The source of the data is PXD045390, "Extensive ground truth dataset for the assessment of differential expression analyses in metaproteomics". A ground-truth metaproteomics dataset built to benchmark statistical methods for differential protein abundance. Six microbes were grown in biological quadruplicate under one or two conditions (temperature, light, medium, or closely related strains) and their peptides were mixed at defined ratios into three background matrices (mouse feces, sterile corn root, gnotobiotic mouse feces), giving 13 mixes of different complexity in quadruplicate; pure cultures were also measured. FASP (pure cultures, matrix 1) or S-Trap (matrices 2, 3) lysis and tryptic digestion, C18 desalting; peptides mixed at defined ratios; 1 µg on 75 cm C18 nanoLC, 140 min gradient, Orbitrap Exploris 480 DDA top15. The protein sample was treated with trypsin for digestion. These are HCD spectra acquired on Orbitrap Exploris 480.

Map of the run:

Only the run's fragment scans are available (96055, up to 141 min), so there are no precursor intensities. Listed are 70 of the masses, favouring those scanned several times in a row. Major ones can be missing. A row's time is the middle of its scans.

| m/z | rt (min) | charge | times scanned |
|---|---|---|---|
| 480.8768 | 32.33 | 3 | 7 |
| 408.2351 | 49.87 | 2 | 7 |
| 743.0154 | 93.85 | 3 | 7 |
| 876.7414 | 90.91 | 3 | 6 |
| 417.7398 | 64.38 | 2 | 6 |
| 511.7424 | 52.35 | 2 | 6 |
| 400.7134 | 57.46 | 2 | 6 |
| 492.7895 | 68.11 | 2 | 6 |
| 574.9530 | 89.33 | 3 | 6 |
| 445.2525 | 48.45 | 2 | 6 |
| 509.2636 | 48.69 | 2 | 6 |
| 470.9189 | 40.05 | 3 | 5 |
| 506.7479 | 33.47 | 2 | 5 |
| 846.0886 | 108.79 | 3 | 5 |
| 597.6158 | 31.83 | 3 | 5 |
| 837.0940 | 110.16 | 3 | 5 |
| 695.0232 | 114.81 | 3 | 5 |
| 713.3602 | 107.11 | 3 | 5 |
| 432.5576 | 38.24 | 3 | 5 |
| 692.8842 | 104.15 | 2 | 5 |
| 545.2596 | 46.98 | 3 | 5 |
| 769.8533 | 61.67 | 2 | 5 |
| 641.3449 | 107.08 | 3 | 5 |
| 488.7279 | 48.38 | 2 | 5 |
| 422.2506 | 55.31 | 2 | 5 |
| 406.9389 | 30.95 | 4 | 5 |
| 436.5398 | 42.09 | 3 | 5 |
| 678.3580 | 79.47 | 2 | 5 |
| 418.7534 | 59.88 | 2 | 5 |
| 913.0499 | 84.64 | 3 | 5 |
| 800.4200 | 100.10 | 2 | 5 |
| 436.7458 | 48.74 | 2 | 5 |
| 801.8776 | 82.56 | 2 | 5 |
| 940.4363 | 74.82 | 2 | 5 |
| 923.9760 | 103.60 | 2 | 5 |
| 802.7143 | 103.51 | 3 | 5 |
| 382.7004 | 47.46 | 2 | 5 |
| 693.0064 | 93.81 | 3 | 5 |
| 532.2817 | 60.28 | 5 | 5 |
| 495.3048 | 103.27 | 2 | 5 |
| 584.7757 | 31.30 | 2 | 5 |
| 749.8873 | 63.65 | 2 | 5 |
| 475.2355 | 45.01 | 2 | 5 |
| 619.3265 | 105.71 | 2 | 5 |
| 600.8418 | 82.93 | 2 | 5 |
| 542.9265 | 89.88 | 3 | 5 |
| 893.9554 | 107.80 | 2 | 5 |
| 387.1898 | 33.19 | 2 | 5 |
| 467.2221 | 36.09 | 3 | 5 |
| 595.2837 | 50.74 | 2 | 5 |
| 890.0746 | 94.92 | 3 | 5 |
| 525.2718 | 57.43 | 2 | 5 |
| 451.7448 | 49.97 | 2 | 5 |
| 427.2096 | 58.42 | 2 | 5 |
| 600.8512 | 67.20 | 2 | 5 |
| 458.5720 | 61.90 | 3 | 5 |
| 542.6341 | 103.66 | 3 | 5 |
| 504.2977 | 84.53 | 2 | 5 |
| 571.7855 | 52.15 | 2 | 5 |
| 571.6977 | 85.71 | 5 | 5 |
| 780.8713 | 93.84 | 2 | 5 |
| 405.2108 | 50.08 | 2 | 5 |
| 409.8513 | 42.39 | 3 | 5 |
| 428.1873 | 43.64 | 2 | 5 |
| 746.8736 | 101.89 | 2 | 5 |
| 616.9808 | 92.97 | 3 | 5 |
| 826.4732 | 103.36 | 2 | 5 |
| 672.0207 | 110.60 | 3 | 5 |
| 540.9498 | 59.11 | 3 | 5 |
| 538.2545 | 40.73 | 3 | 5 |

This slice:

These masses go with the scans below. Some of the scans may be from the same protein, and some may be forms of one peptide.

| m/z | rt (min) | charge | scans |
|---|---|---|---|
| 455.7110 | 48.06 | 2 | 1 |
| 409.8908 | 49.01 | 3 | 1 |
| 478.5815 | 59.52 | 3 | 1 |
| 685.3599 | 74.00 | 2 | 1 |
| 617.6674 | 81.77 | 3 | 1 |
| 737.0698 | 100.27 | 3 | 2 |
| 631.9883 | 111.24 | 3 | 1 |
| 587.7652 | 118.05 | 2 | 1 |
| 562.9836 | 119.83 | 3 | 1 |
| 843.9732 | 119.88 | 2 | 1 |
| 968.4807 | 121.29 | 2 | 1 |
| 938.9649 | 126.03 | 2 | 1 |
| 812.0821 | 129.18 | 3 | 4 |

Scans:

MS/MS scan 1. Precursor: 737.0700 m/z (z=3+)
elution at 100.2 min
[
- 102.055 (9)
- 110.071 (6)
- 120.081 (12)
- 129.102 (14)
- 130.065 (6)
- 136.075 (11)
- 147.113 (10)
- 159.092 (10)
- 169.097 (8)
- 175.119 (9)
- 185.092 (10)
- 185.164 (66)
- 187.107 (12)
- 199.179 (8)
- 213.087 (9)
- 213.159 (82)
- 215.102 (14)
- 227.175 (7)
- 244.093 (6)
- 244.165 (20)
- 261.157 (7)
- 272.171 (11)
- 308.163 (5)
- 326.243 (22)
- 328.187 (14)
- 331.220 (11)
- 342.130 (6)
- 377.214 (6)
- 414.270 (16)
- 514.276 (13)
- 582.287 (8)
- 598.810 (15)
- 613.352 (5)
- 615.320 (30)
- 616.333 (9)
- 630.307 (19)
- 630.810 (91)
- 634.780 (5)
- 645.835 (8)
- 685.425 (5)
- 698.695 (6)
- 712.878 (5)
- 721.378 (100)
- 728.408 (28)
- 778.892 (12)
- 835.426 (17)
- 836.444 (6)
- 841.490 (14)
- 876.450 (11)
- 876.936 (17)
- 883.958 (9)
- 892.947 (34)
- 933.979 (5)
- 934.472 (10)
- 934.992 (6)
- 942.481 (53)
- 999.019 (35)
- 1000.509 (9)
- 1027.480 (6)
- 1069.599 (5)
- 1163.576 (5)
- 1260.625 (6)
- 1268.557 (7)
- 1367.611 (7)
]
Fragment assignments: 175.119 is y1, 331.220 is y2, 721.378 is y14(2+), 778.892 is y15(2+), 835.426 is y16(2+), 892.947 is y17(2+), 942.481 is y18(2+), 999.019 is y19(2+), 213.159 is b2, 326.243 is b3, 185.164 is a2, 187.107 is internal VD-CO, 199.179 is internal LI-CO, 215.102 is internal VD, 227.175 is internal LI, 328.187 is internal IVD
Candidates, best first:
- VLIVDLDPQGNASTGLGIDRR [strong]
Probably co-isolated: DPETYEKFEEVILTHTTR/3 at m/z 736.70, with 213.087 is b2, 342.130 is b3, 377.214 is y3, 514.276 is y4, 615.320 is y5, 728.408 is y6, 841.490 is y7, 1069.599 is y9

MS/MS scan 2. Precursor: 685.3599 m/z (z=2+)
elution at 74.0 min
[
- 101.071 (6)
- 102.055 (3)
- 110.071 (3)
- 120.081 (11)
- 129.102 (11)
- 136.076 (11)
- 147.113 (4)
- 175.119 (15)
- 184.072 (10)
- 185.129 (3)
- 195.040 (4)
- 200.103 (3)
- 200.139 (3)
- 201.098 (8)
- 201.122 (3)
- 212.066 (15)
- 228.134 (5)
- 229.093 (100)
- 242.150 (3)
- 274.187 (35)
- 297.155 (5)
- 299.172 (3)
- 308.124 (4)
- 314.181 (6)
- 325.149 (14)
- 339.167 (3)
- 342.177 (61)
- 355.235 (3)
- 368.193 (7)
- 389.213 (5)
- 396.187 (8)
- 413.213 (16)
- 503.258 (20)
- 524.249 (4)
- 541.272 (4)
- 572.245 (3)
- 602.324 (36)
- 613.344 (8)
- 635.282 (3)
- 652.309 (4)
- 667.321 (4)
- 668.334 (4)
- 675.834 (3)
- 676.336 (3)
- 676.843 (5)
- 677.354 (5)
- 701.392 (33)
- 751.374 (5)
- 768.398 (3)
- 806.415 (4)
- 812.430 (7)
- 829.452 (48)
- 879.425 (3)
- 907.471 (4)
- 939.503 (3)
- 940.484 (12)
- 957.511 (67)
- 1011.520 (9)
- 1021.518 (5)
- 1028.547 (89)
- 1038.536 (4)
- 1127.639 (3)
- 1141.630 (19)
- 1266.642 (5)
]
Fragment assignments: 175.119 is y1, 274.187 is y2, 389.213 is y3, 503.258 is y4, 602.324 is y5, 701.392 is y6, 829.452 is y7, 957.511 is y8, 1028.547 is y9, 1141.630 is y10, 229.093 is b2, 342.177 is b3, 413.213 is b4, 541.272 is b5, 768.398 is b7, 812.430 is y7-NH3, 939.503 is y8-H2O, 940.484 is y8-NH3, 1011.520 is y9-NH3, 212.066 is b2-NH3, 325.149 is b3-NH3, 396.187 is b4-NH3, 524.249 is b5-NH3, 652.309 is b6-NH3, 751.374 is b7-NH3, 201.098 is a2, 314.181 is a3, 676.843 is p-NH3(2+), 185.129 is internal LA, 200.103 is internal AQ, 200.139 is internal NL-CO, 228.134 is internal NL, 299.172 is internal NLA, 101.071 is imm(Q)
Candidates, best first:
- NNLAQQVVNDVR [very strong]

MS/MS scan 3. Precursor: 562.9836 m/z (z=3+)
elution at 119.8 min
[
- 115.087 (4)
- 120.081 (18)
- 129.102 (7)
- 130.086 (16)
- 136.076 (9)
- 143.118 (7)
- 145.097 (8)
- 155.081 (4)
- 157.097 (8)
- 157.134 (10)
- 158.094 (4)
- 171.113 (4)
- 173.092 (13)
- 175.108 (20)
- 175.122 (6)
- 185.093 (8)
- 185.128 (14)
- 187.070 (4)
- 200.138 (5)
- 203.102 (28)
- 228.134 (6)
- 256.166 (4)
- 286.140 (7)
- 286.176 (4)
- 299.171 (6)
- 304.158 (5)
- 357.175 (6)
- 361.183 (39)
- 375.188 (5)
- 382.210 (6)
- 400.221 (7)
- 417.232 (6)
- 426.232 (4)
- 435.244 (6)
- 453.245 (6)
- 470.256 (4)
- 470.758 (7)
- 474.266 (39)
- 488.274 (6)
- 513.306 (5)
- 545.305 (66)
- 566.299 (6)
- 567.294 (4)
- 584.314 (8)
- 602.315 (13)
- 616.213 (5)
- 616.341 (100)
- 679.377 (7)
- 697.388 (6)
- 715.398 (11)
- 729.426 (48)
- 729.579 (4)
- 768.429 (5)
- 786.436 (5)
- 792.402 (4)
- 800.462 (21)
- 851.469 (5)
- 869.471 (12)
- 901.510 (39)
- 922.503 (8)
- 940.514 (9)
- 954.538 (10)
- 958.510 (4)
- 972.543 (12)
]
Fragment assignments: 304.158 is y2, 361.183 is y3, 474.266 is y4, 545.305 is y5, 616.341 is y6, 729.426 is y7, 800.462 is y8, 901.510 is y9, 972.543 is y10, 203.102 is b2, 375.188 is b4, 488.274 is b5, 602.315 is b6, 715.398 is b7, 786.436 is b8, 158.094 is y1-NH3, 954.538 is y10-H2O, 185.093 is b2-H2O, 286.140 is b3-H2O, 357.175 is b4-H2O, 470.256 is b5-H2O, 697.388 is b7-H2O, 768.429 is b8-H2O, 869.471 is b9-H2O, 940.514 is b10-H2O, 175.108 is a2, 143.118 is internal IG-CO, 145.097 is internal TA-CO, 155.081 is internal TA-H2O, 157.134 is internal AI-CO, 171.113 is internal IG, 173.092 is internal TA, 185.128 is internal AI, 187.070 is internal GE, 200.138 is internal IN-CO, 228.134 is internal IN, 256.166 is internal ALA, 286.176 is internal TAI, 299.171 is internal AIN, 400.221 is internal TAIN
Candidates, best first:
- TTTAINLATALAAIGER [very strong]

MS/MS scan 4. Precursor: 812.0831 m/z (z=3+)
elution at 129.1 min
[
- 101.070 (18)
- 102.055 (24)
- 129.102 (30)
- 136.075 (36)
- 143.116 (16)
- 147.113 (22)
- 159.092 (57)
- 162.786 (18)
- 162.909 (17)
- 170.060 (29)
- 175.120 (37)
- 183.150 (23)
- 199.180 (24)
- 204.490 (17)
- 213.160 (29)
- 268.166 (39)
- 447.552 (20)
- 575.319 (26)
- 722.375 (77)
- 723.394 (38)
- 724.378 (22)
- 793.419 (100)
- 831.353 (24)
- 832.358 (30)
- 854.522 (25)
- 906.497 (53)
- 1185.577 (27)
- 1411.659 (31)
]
Fragment assignments: none
Candidates, best first: not identified

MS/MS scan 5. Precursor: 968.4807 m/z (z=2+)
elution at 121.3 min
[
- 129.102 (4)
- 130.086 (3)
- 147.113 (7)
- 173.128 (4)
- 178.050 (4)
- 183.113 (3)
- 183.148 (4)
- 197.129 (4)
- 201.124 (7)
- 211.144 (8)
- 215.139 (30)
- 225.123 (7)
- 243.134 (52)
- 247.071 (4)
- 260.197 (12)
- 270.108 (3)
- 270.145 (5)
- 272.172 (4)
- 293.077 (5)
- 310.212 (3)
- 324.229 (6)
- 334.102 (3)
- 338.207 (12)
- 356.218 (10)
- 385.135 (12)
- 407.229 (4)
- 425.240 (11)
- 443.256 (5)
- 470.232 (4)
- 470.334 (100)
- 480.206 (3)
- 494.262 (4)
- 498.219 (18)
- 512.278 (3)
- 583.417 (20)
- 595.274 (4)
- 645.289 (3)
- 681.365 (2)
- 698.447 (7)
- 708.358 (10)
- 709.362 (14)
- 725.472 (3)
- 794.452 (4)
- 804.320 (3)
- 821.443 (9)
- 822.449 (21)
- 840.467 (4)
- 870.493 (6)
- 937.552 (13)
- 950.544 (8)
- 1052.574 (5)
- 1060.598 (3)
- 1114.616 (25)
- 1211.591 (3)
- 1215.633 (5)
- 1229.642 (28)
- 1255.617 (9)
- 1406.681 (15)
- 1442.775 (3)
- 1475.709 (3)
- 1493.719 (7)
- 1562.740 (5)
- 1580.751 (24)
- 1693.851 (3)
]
Fragment assignments: 1493.719 is y12, 1580.751 is y13, 243.134 is b2, 356.218 is b3, 1475.709 is y12-H2O, 1562.740 is y13-H2O, 225.123 is b2-H2O, 338.207 is b3-H2O, 425.240 is b4-H2O, 215.139 is a2
Candidates, best first:
- EIISYSLSERSVMEHR [weak]
Probably co-isolated: EKFPLIEEDQVMGGLYDPDAGLVIPR/3 at m/z 967.82, with 272.172 is y2, 725.472 is y7, 937.552 is y9, 1052.574 is y10, 1215.633 is y11, 1442.775 is y14

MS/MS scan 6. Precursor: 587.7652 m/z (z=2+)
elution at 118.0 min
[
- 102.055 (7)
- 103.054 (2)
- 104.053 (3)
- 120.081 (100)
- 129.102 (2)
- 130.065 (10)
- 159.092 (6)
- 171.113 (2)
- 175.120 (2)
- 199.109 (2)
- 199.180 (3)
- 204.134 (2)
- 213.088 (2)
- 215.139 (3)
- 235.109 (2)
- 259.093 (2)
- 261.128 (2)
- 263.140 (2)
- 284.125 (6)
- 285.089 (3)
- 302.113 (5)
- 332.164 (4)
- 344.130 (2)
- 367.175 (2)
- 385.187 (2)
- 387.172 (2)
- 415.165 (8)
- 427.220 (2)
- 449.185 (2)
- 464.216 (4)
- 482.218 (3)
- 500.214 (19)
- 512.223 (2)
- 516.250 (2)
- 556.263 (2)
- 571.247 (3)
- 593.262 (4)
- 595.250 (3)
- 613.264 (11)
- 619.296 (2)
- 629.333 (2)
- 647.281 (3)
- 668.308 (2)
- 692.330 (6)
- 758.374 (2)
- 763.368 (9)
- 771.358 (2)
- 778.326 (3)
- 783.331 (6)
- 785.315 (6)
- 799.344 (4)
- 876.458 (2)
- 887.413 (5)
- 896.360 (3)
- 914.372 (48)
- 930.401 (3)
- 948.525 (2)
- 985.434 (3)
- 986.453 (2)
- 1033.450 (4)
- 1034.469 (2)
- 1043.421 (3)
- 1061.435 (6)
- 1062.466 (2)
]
Fragment assignments: none
Candidates, best first: no confident match
Several fragments fit a peptide of similar m/z: M(ox)IAPSLEEIAVEMEGK/3 at m/z 588.29, with 204.134 is y2, 261.128 is b2, 332.164 is b3, 464.216 is y4, 516.250 is b5, 593.262 is y5, 629.333 is b6, 692.330 is y6, 758.374 is b7, 763.368 is y7, 887.413 is b8

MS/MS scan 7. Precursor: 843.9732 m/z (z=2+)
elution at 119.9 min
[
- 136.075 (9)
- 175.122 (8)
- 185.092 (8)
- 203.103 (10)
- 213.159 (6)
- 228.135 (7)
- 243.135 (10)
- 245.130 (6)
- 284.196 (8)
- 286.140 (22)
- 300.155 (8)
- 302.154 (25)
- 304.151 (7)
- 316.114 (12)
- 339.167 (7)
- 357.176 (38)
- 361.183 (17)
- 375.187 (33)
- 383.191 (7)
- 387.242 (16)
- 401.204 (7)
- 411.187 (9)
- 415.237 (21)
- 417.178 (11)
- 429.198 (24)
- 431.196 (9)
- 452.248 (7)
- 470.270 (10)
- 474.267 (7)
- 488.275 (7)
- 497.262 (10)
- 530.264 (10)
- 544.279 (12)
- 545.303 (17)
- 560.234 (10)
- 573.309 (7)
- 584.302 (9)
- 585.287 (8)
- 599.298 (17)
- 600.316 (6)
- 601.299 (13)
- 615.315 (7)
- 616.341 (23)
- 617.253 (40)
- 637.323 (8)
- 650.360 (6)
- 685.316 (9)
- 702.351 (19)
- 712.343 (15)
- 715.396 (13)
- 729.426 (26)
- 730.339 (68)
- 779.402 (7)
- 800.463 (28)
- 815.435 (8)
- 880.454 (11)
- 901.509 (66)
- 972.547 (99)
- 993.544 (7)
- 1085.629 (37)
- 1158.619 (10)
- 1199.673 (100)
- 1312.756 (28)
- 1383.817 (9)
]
Same neutral mass as scan 3, in a different charge state and at about the same time. The peaks in common include that scan's y3, y4, y5, y6, y7, y8, y9 and y10.
Fragment assignments: 175.122 is y1, 361.183 is y3, 474.267 is y4, 545.303 is y5, 616.341 is y6, 729.426 is y7, 800.463 is y8, 901.509 is y9, 972.547 is y10, 1085.629 is y11, 1199.673 is y12, 1312.756 is y13, 203.103 is b2, 304.151 is b3, 375.187 is b4, 488.275 is b5, 715.396 is b7, 185.092 is b2-H2O, 286.140 is b3-H2O, 357.176 is b4-H2O, 584.302 is b6-H2O, 585.287 is b6-NH3, 228.135 is internal IN, 300.155 is internal IGE
Candidates, best first:
- TTTAINLATALAAIGER [very strong]

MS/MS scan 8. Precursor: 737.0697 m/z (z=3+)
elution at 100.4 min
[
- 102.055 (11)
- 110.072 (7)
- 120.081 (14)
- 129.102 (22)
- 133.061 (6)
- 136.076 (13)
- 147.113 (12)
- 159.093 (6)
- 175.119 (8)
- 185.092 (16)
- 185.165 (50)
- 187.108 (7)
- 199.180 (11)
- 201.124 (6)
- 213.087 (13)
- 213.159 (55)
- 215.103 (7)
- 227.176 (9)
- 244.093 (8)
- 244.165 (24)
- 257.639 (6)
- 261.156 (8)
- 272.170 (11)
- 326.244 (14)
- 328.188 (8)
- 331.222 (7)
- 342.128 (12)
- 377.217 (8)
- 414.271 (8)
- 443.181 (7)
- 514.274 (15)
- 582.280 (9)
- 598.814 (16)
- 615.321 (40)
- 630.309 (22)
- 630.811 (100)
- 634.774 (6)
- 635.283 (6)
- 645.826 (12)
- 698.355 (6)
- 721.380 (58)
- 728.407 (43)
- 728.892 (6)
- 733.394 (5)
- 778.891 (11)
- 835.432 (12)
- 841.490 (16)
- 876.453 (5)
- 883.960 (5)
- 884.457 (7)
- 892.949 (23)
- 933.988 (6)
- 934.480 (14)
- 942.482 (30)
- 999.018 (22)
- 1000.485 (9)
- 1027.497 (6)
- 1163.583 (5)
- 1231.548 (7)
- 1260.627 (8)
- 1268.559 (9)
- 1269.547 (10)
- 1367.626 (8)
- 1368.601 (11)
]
Same precursor as scan 1 and at about the same time. Recurring here: that scan's y1, y2, y14(2+), y15(2+), y16(2+), y17(2+), y18(2+) and y19(2+).
Fragment assignments: 175.119 is y1, 331.222 is y2, 721.380 is y14(2+), 778.891 is y15(2+), 835.432 is y16(2+), 892.949 is y17(2+), 942.482 is y18(2+), 999.018 is y19(2+), 213.159 is b2, 326.244 is b3, 185.165 is a2, 328.188 is internal IVD
Candidates, best first:
- VLIVDLDPQGNASTGLGIDRR [strong]
Probably co-isolated: DPETYEKFEEVILTHTTR/3 at m/z 736.70, with 213.087 is b2, 342.128 is b3, 377.217 is y3, 443.181 is b4, 514.274 is y4, 615.321 is y5, 728.407 is y6, 841.490 is y7

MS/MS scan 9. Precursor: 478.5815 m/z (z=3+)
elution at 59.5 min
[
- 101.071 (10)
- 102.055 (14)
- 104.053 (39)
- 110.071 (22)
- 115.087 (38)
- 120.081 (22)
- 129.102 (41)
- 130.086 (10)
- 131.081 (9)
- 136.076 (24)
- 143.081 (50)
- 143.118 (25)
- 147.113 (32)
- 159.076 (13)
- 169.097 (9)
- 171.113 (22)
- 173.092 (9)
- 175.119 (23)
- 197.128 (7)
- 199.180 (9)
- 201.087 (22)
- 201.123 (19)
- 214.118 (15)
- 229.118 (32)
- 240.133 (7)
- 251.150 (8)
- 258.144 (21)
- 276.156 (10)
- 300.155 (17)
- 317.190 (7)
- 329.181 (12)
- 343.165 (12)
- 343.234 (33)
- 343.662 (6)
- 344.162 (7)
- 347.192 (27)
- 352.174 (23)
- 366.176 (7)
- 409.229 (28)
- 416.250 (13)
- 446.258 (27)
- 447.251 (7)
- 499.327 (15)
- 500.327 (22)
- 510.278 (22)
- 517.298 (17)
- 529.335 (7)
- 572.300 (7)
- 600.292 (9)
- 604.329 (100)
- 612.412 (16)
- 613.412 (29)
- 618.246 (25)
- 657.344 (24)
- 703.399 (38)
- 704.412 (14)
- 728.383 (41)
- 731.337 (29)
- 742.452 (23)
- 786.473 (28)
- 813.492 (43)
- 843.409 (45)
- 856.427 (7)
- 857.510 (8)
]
Fragment assignments: 147.113 is y1, 347.192 is y3, 604.329 is y5, 703.399 is y6, 201.087 is b2, 600.292 is b6, 731.337 is b7, 366.176 is b7(2+), 129.102 is y1-H2O, 130.086 is y1-NH3, 201.123 is y2-NH3, 329.181 is y3-H2O, 173.092 is a2, 572.300 is a6, 102.055 is imm(E), 104.053 is imm(M)
Candidates, best first:
- AEAKEAMVKEEAK [strong]
Probably co-isolated: VASGILPTAK/2 at m/z 478.79, with 171.113 is b2, 258.144 is b3, 416.250 is y4, 529.335 is y5, 786.473 is y8, 857.510 is y9

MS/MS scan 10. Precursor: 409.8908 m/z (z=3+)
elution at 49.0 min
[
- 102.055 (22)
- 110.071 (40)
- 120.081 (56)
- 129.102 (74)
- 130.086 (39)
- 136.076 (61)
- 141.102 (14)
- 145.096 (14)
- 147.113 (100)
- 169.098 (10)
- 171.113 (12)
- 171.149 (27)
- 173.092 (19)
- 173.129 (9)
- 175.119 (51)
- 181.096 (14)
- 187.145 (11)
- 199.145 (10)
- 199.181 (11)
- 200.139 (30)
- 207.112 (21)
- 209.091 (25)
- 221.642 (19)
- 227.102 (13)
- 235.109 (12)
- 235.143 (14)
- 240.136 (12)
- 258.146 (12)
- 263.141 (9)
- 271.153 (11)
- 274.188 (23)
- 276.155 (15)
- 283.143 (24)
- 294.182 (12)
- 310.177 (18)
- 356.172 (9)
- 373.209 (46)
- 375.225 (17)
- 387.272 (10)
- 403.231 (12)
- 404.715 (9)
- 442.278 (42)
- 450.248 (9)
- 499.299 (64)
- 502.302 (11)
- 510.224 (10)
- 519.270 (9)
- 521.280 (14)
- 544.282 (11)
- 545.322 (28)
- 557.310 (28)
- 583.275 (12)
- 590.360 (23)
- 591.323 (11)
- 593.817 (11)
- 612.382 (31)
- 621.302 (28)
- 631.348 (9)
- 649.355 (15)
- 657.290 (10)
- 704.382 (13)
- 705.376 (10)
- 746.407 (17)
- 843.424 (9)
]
Fragment assignments: none
Candidates, best first: unassigned

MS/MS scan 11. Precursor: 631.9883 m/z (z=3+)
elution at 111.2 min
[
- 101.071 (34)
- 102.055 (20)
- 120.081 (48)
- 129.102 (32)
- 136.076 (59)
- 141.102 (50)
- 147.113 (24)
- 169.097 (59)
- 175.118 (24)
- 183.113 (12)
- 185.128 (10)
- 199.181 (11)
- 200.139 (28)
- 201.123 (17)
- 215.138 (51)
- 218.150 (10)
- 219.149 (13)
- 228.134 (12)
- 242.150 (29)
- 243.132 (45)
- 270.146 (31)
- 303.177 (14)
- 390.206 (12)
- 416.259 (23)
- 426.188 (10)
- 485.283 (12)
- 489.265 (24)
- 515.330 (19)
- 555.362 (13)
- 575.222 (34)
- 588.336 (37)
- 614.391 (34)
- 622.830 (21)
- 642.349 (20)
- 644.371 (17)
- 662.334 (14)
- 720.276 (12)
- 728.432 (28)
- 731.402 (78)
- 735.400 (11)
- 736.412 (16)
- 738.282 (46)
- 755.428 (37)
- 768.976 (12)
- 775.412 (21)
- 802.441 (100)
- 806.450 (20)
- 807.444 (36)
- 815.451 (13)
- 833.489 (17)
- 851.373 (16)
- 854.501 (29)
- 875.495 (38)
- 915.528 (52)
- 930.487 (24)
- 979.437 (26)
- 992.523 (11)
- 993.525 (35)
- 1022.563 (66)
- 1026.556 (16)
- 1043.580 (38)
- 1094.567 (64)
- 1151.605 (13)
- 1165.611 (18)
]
Fragment assignments: 175.118 is y1, 303.177 is y2, 416.259 is y3, 515.330 is y4, 644.371 is y5, 731.402 is y6, 802.441 is y7, 915.528 is y8, 1043.580 is y9, 575.222 is b6, 738.282 is b7, 851.373 is b8, 979.437 is b9, 1026.556 is y9-NH3, 720.276 is b7-H2O, 101.071 is imm(Q), 102.055 is imm(E), 136.076 is imm(Y)
Candidates, best first:
- C(cam)AGSQAYLQLASEVIQR [very strong]
Probably co-isolated: LEFFNPIASVK/2 at m/z 632.85, with 147.113 is y1, 243.132 is b2, 728.432 is y7, 875.495 is y8, 1022.563 is y9, 1151.605 is y10

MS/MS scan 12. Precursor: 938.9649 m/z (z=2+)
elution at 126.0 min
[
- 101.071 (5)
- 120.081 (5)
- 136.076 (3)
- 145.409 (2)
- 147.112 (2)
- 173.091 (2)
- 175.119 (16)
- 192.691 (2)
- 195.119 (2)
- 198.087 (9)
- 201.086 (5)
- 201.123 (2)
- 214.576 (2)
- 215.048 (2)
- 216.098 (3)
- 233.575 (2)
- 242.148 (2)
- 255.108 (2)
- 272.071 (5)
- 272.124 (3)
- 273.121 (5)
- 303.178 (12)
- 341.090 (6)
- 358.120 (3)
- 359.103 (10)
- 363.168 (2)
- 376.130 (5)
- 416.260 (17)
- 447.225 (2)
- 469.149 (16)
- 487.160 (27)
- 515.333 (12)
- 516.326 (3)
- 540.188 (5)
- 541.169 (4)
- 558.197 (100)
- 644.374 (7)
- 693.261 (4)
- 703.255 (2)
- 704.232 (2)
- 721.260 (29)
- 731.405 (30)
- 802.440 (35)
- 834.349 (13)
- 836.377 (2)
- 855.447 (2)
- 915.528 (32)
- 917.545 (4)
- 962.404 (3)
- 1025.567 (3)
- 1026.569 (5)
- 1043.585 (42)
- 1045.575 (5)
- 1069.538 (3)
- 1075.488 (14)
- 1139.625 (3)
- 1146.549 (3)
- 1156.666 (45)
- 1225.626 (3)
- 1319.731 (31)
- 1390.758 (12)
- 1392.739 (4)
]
Relative to scan 11, the neutral mass is about 17.03 Da lighter. The peaks in common include scan 11's y2, y3, y4, y5, y6, y7, y8 and y9. Moved by the same mass: that scan's b6 to 558.197, b7 to 721.260, b8 to 834.349, b9 to 962.404.
Fragment assignments: 175.119 is y1, 303.178 is y2, 416.260 is y3, 515.333 is y4, 644.374 is y5, 731.405 is y6, 802.440 is y7, 915.528 is y8, 1043.585 is y9, 1156.666 is y10, 1319.731 is y11, 1390.758 is y12, 215.048 is b2, 272.071 is b3, 359.103 is b4, 487.160 is b5, 558.197 is b6, 721.260 is b7, 834.349 is b8, 962.404 is b9, 1075.488 is b10, 1025.567 is y9-H2O, 1026.569 is y9-NH3, 341.090 is b4-H2O, 469.149 is b5-H2O, 540.188 is b6-H2O, 541.169 is b6-NH3, 703.255 is b7-H2O, 704.232 is b7-NH3, 198.087 is internal SQ-H2O, 216.098 is internal SQ, 242.148 is internal LQ, 255.108 is internal GSQ-H2O, 273.121 is internal GSQ, 363.168 is internal QAY, 101.071 is imm(Q), 136.076 is imm(Y)
Candidates, best first:
- C(pyrocam)AGSQAYLQLASEVIQR [moderate]

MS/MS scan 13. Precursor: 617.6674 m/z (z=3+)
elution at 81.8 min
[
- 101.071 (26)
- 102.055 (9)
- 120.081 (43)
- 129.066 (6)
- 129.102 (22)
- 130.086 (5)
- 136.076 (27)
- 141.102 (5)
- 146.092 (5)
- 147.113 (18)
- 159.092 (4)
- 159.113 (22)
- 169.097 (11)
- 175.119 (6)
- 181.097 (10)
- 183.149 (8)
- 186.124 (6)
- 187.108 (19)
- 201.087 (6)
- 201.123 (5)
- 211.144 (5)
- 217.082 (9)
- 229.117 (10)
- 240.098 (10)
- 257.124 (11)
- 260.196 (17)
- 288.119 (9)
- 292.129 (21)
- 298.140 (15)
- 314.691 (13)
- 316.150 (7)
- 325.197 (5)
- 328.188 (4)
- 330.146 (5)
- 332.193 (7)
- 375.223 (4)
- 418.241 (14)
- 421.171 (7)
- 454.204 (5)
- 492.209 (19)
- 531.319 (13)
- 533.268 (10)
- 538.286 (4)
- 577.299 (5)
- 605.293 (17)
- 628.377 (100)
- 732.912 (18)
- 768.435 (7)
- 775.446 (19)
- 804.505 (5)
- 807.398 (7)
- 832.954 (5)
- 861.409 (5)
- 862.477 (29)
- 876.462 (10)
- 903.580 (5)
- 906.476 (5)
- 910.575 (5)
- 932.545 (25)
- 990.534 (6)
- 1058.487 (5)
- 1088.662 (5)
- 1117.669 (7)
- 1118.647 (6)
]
Fragment assignments: 147.113 is y1, 260.196 is y2, 375.223 is y3, 538.286 is y4, 932.545 is y8, 1117.669 is y10, 732.912 is y13(2+), 768.435 is y14(2+), 832.954 is y15(2+), 876.462 is y16(2+), 187.108 is b2, 316.150 is b3, 129.102 is y1-H2O, 130.086 is y1-NH3, 169.097 is b2-H2O, 298.140 is b3-H2O, 159.113 is a2, 288.119 is internal SEA, 533.268 is internal PSYGK, 102.055 is imm(E), 136.076 is imm(Y)
Candidates, best first:
- VSEAPSYGKPAILYDLK [very strong]
Probably co-isolated: YQEAIQQQSFPITAAR/3 at m/z 617.65, with 175.119 is y1, 292.129 is b2, 418.241 is y4, 421.171 is b3, 492.209 is b4, 605.293 is b5, 628.377 is y6, 775.446 is y7, 861.409 is b7, 862.477 is y8, 990.534 is y9

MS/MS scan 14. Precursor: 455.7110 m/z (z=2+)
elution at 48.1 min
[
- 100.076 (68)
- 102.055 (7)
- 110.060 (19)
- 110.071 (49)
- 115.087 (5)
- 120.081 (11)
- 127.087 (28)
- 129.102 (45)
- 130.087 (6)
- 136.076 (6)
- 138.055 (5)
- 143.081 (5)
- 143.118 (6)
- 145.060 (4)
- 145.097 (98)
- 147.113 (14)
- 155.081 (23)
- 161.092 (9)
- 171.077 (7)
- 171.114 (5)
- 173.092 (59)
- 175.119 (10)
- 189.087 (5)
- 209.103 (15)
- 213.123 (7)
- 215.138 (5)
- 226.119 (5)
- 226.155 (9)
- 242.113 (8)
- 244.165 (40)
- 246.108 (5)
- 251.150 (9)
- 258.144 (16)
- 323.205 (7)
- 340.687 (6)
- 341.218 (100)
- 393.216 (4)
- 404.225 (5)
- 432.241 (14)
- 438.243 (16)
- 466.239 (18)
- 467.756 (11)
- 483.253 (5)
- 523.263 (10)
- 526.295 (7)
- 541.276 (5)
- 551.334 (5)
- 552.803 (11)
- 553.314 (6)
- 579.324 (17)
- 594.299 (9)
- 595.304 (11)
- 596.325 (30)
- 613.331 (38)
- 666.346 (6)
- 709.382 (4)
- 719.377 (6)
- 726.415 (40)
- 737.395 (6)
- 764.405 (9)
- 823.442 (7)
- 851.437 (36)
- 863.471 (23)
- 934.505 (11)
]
Fragment assignments: none
Candidates, best first: unknown
Several fragments fit a peptide of similar m/z: ATSGLAHLSANPPK/3 at m/z 455.25, with 147.113 is y1, 173.092 is b2, 244.165 is y2, 341.218 is y3, 526.295 is y5, 613.331 is y6, 726.415 is y7, 863.471 is y8, 934.505 is y9

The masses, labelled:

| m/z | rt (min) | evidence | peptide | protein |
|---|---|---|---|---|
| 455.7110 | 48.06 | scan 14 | unknown | - |
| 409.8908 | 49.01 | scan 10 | unknown | - |
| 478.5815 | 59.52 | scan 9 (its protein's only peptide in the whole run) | AEAKEAMVKEEAK | Uncharacterized protein (A0A2K3D5S5) (rests on one peptide) |
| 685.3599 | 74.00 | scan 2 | NNLAQQVVNDVR | parA1 |
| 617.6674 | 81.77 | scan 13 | VSEAPSYGKPAILYDLK | parA1 |
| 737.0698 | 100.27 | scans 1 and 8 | VLIVDLDPQGNASTGLGIDRR | parA1 |
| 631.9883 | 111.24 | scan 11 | C(cam)AGSQAYLQLASEVIQR | parA1 |
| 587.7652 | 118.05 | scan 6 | unknown | - |
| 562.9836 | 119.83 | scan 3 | TTTAINLATALAAIGER | parA1 |
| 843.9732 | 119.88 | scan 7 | TTTAINLATALAAIGER | parA1 |
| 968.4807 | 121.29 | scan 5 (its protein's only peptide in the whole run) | EIISYSLSERSVMEHR (uncertain) | Transposase (A0AAN1AHN1), if the peptide is right (rests on one peptide) |
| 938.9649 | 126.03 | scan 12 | C(pyrocam)AGSQAYLQLASEVIQR (uncertain) | parA1, if the peptide is right |
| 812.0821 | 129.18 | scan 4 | unknown | - |

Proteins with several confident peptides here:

- Scans 1, 2, 3, 7, 8, 11 and 13: 5 peptides of Chromosome partitioning protein ParA (parA1, Q1MA21, Rhizobium johnstonii). These scans cover residues 21-58, 195-206 and 224-257 of its 264 residues. Scan 12 may belong here too.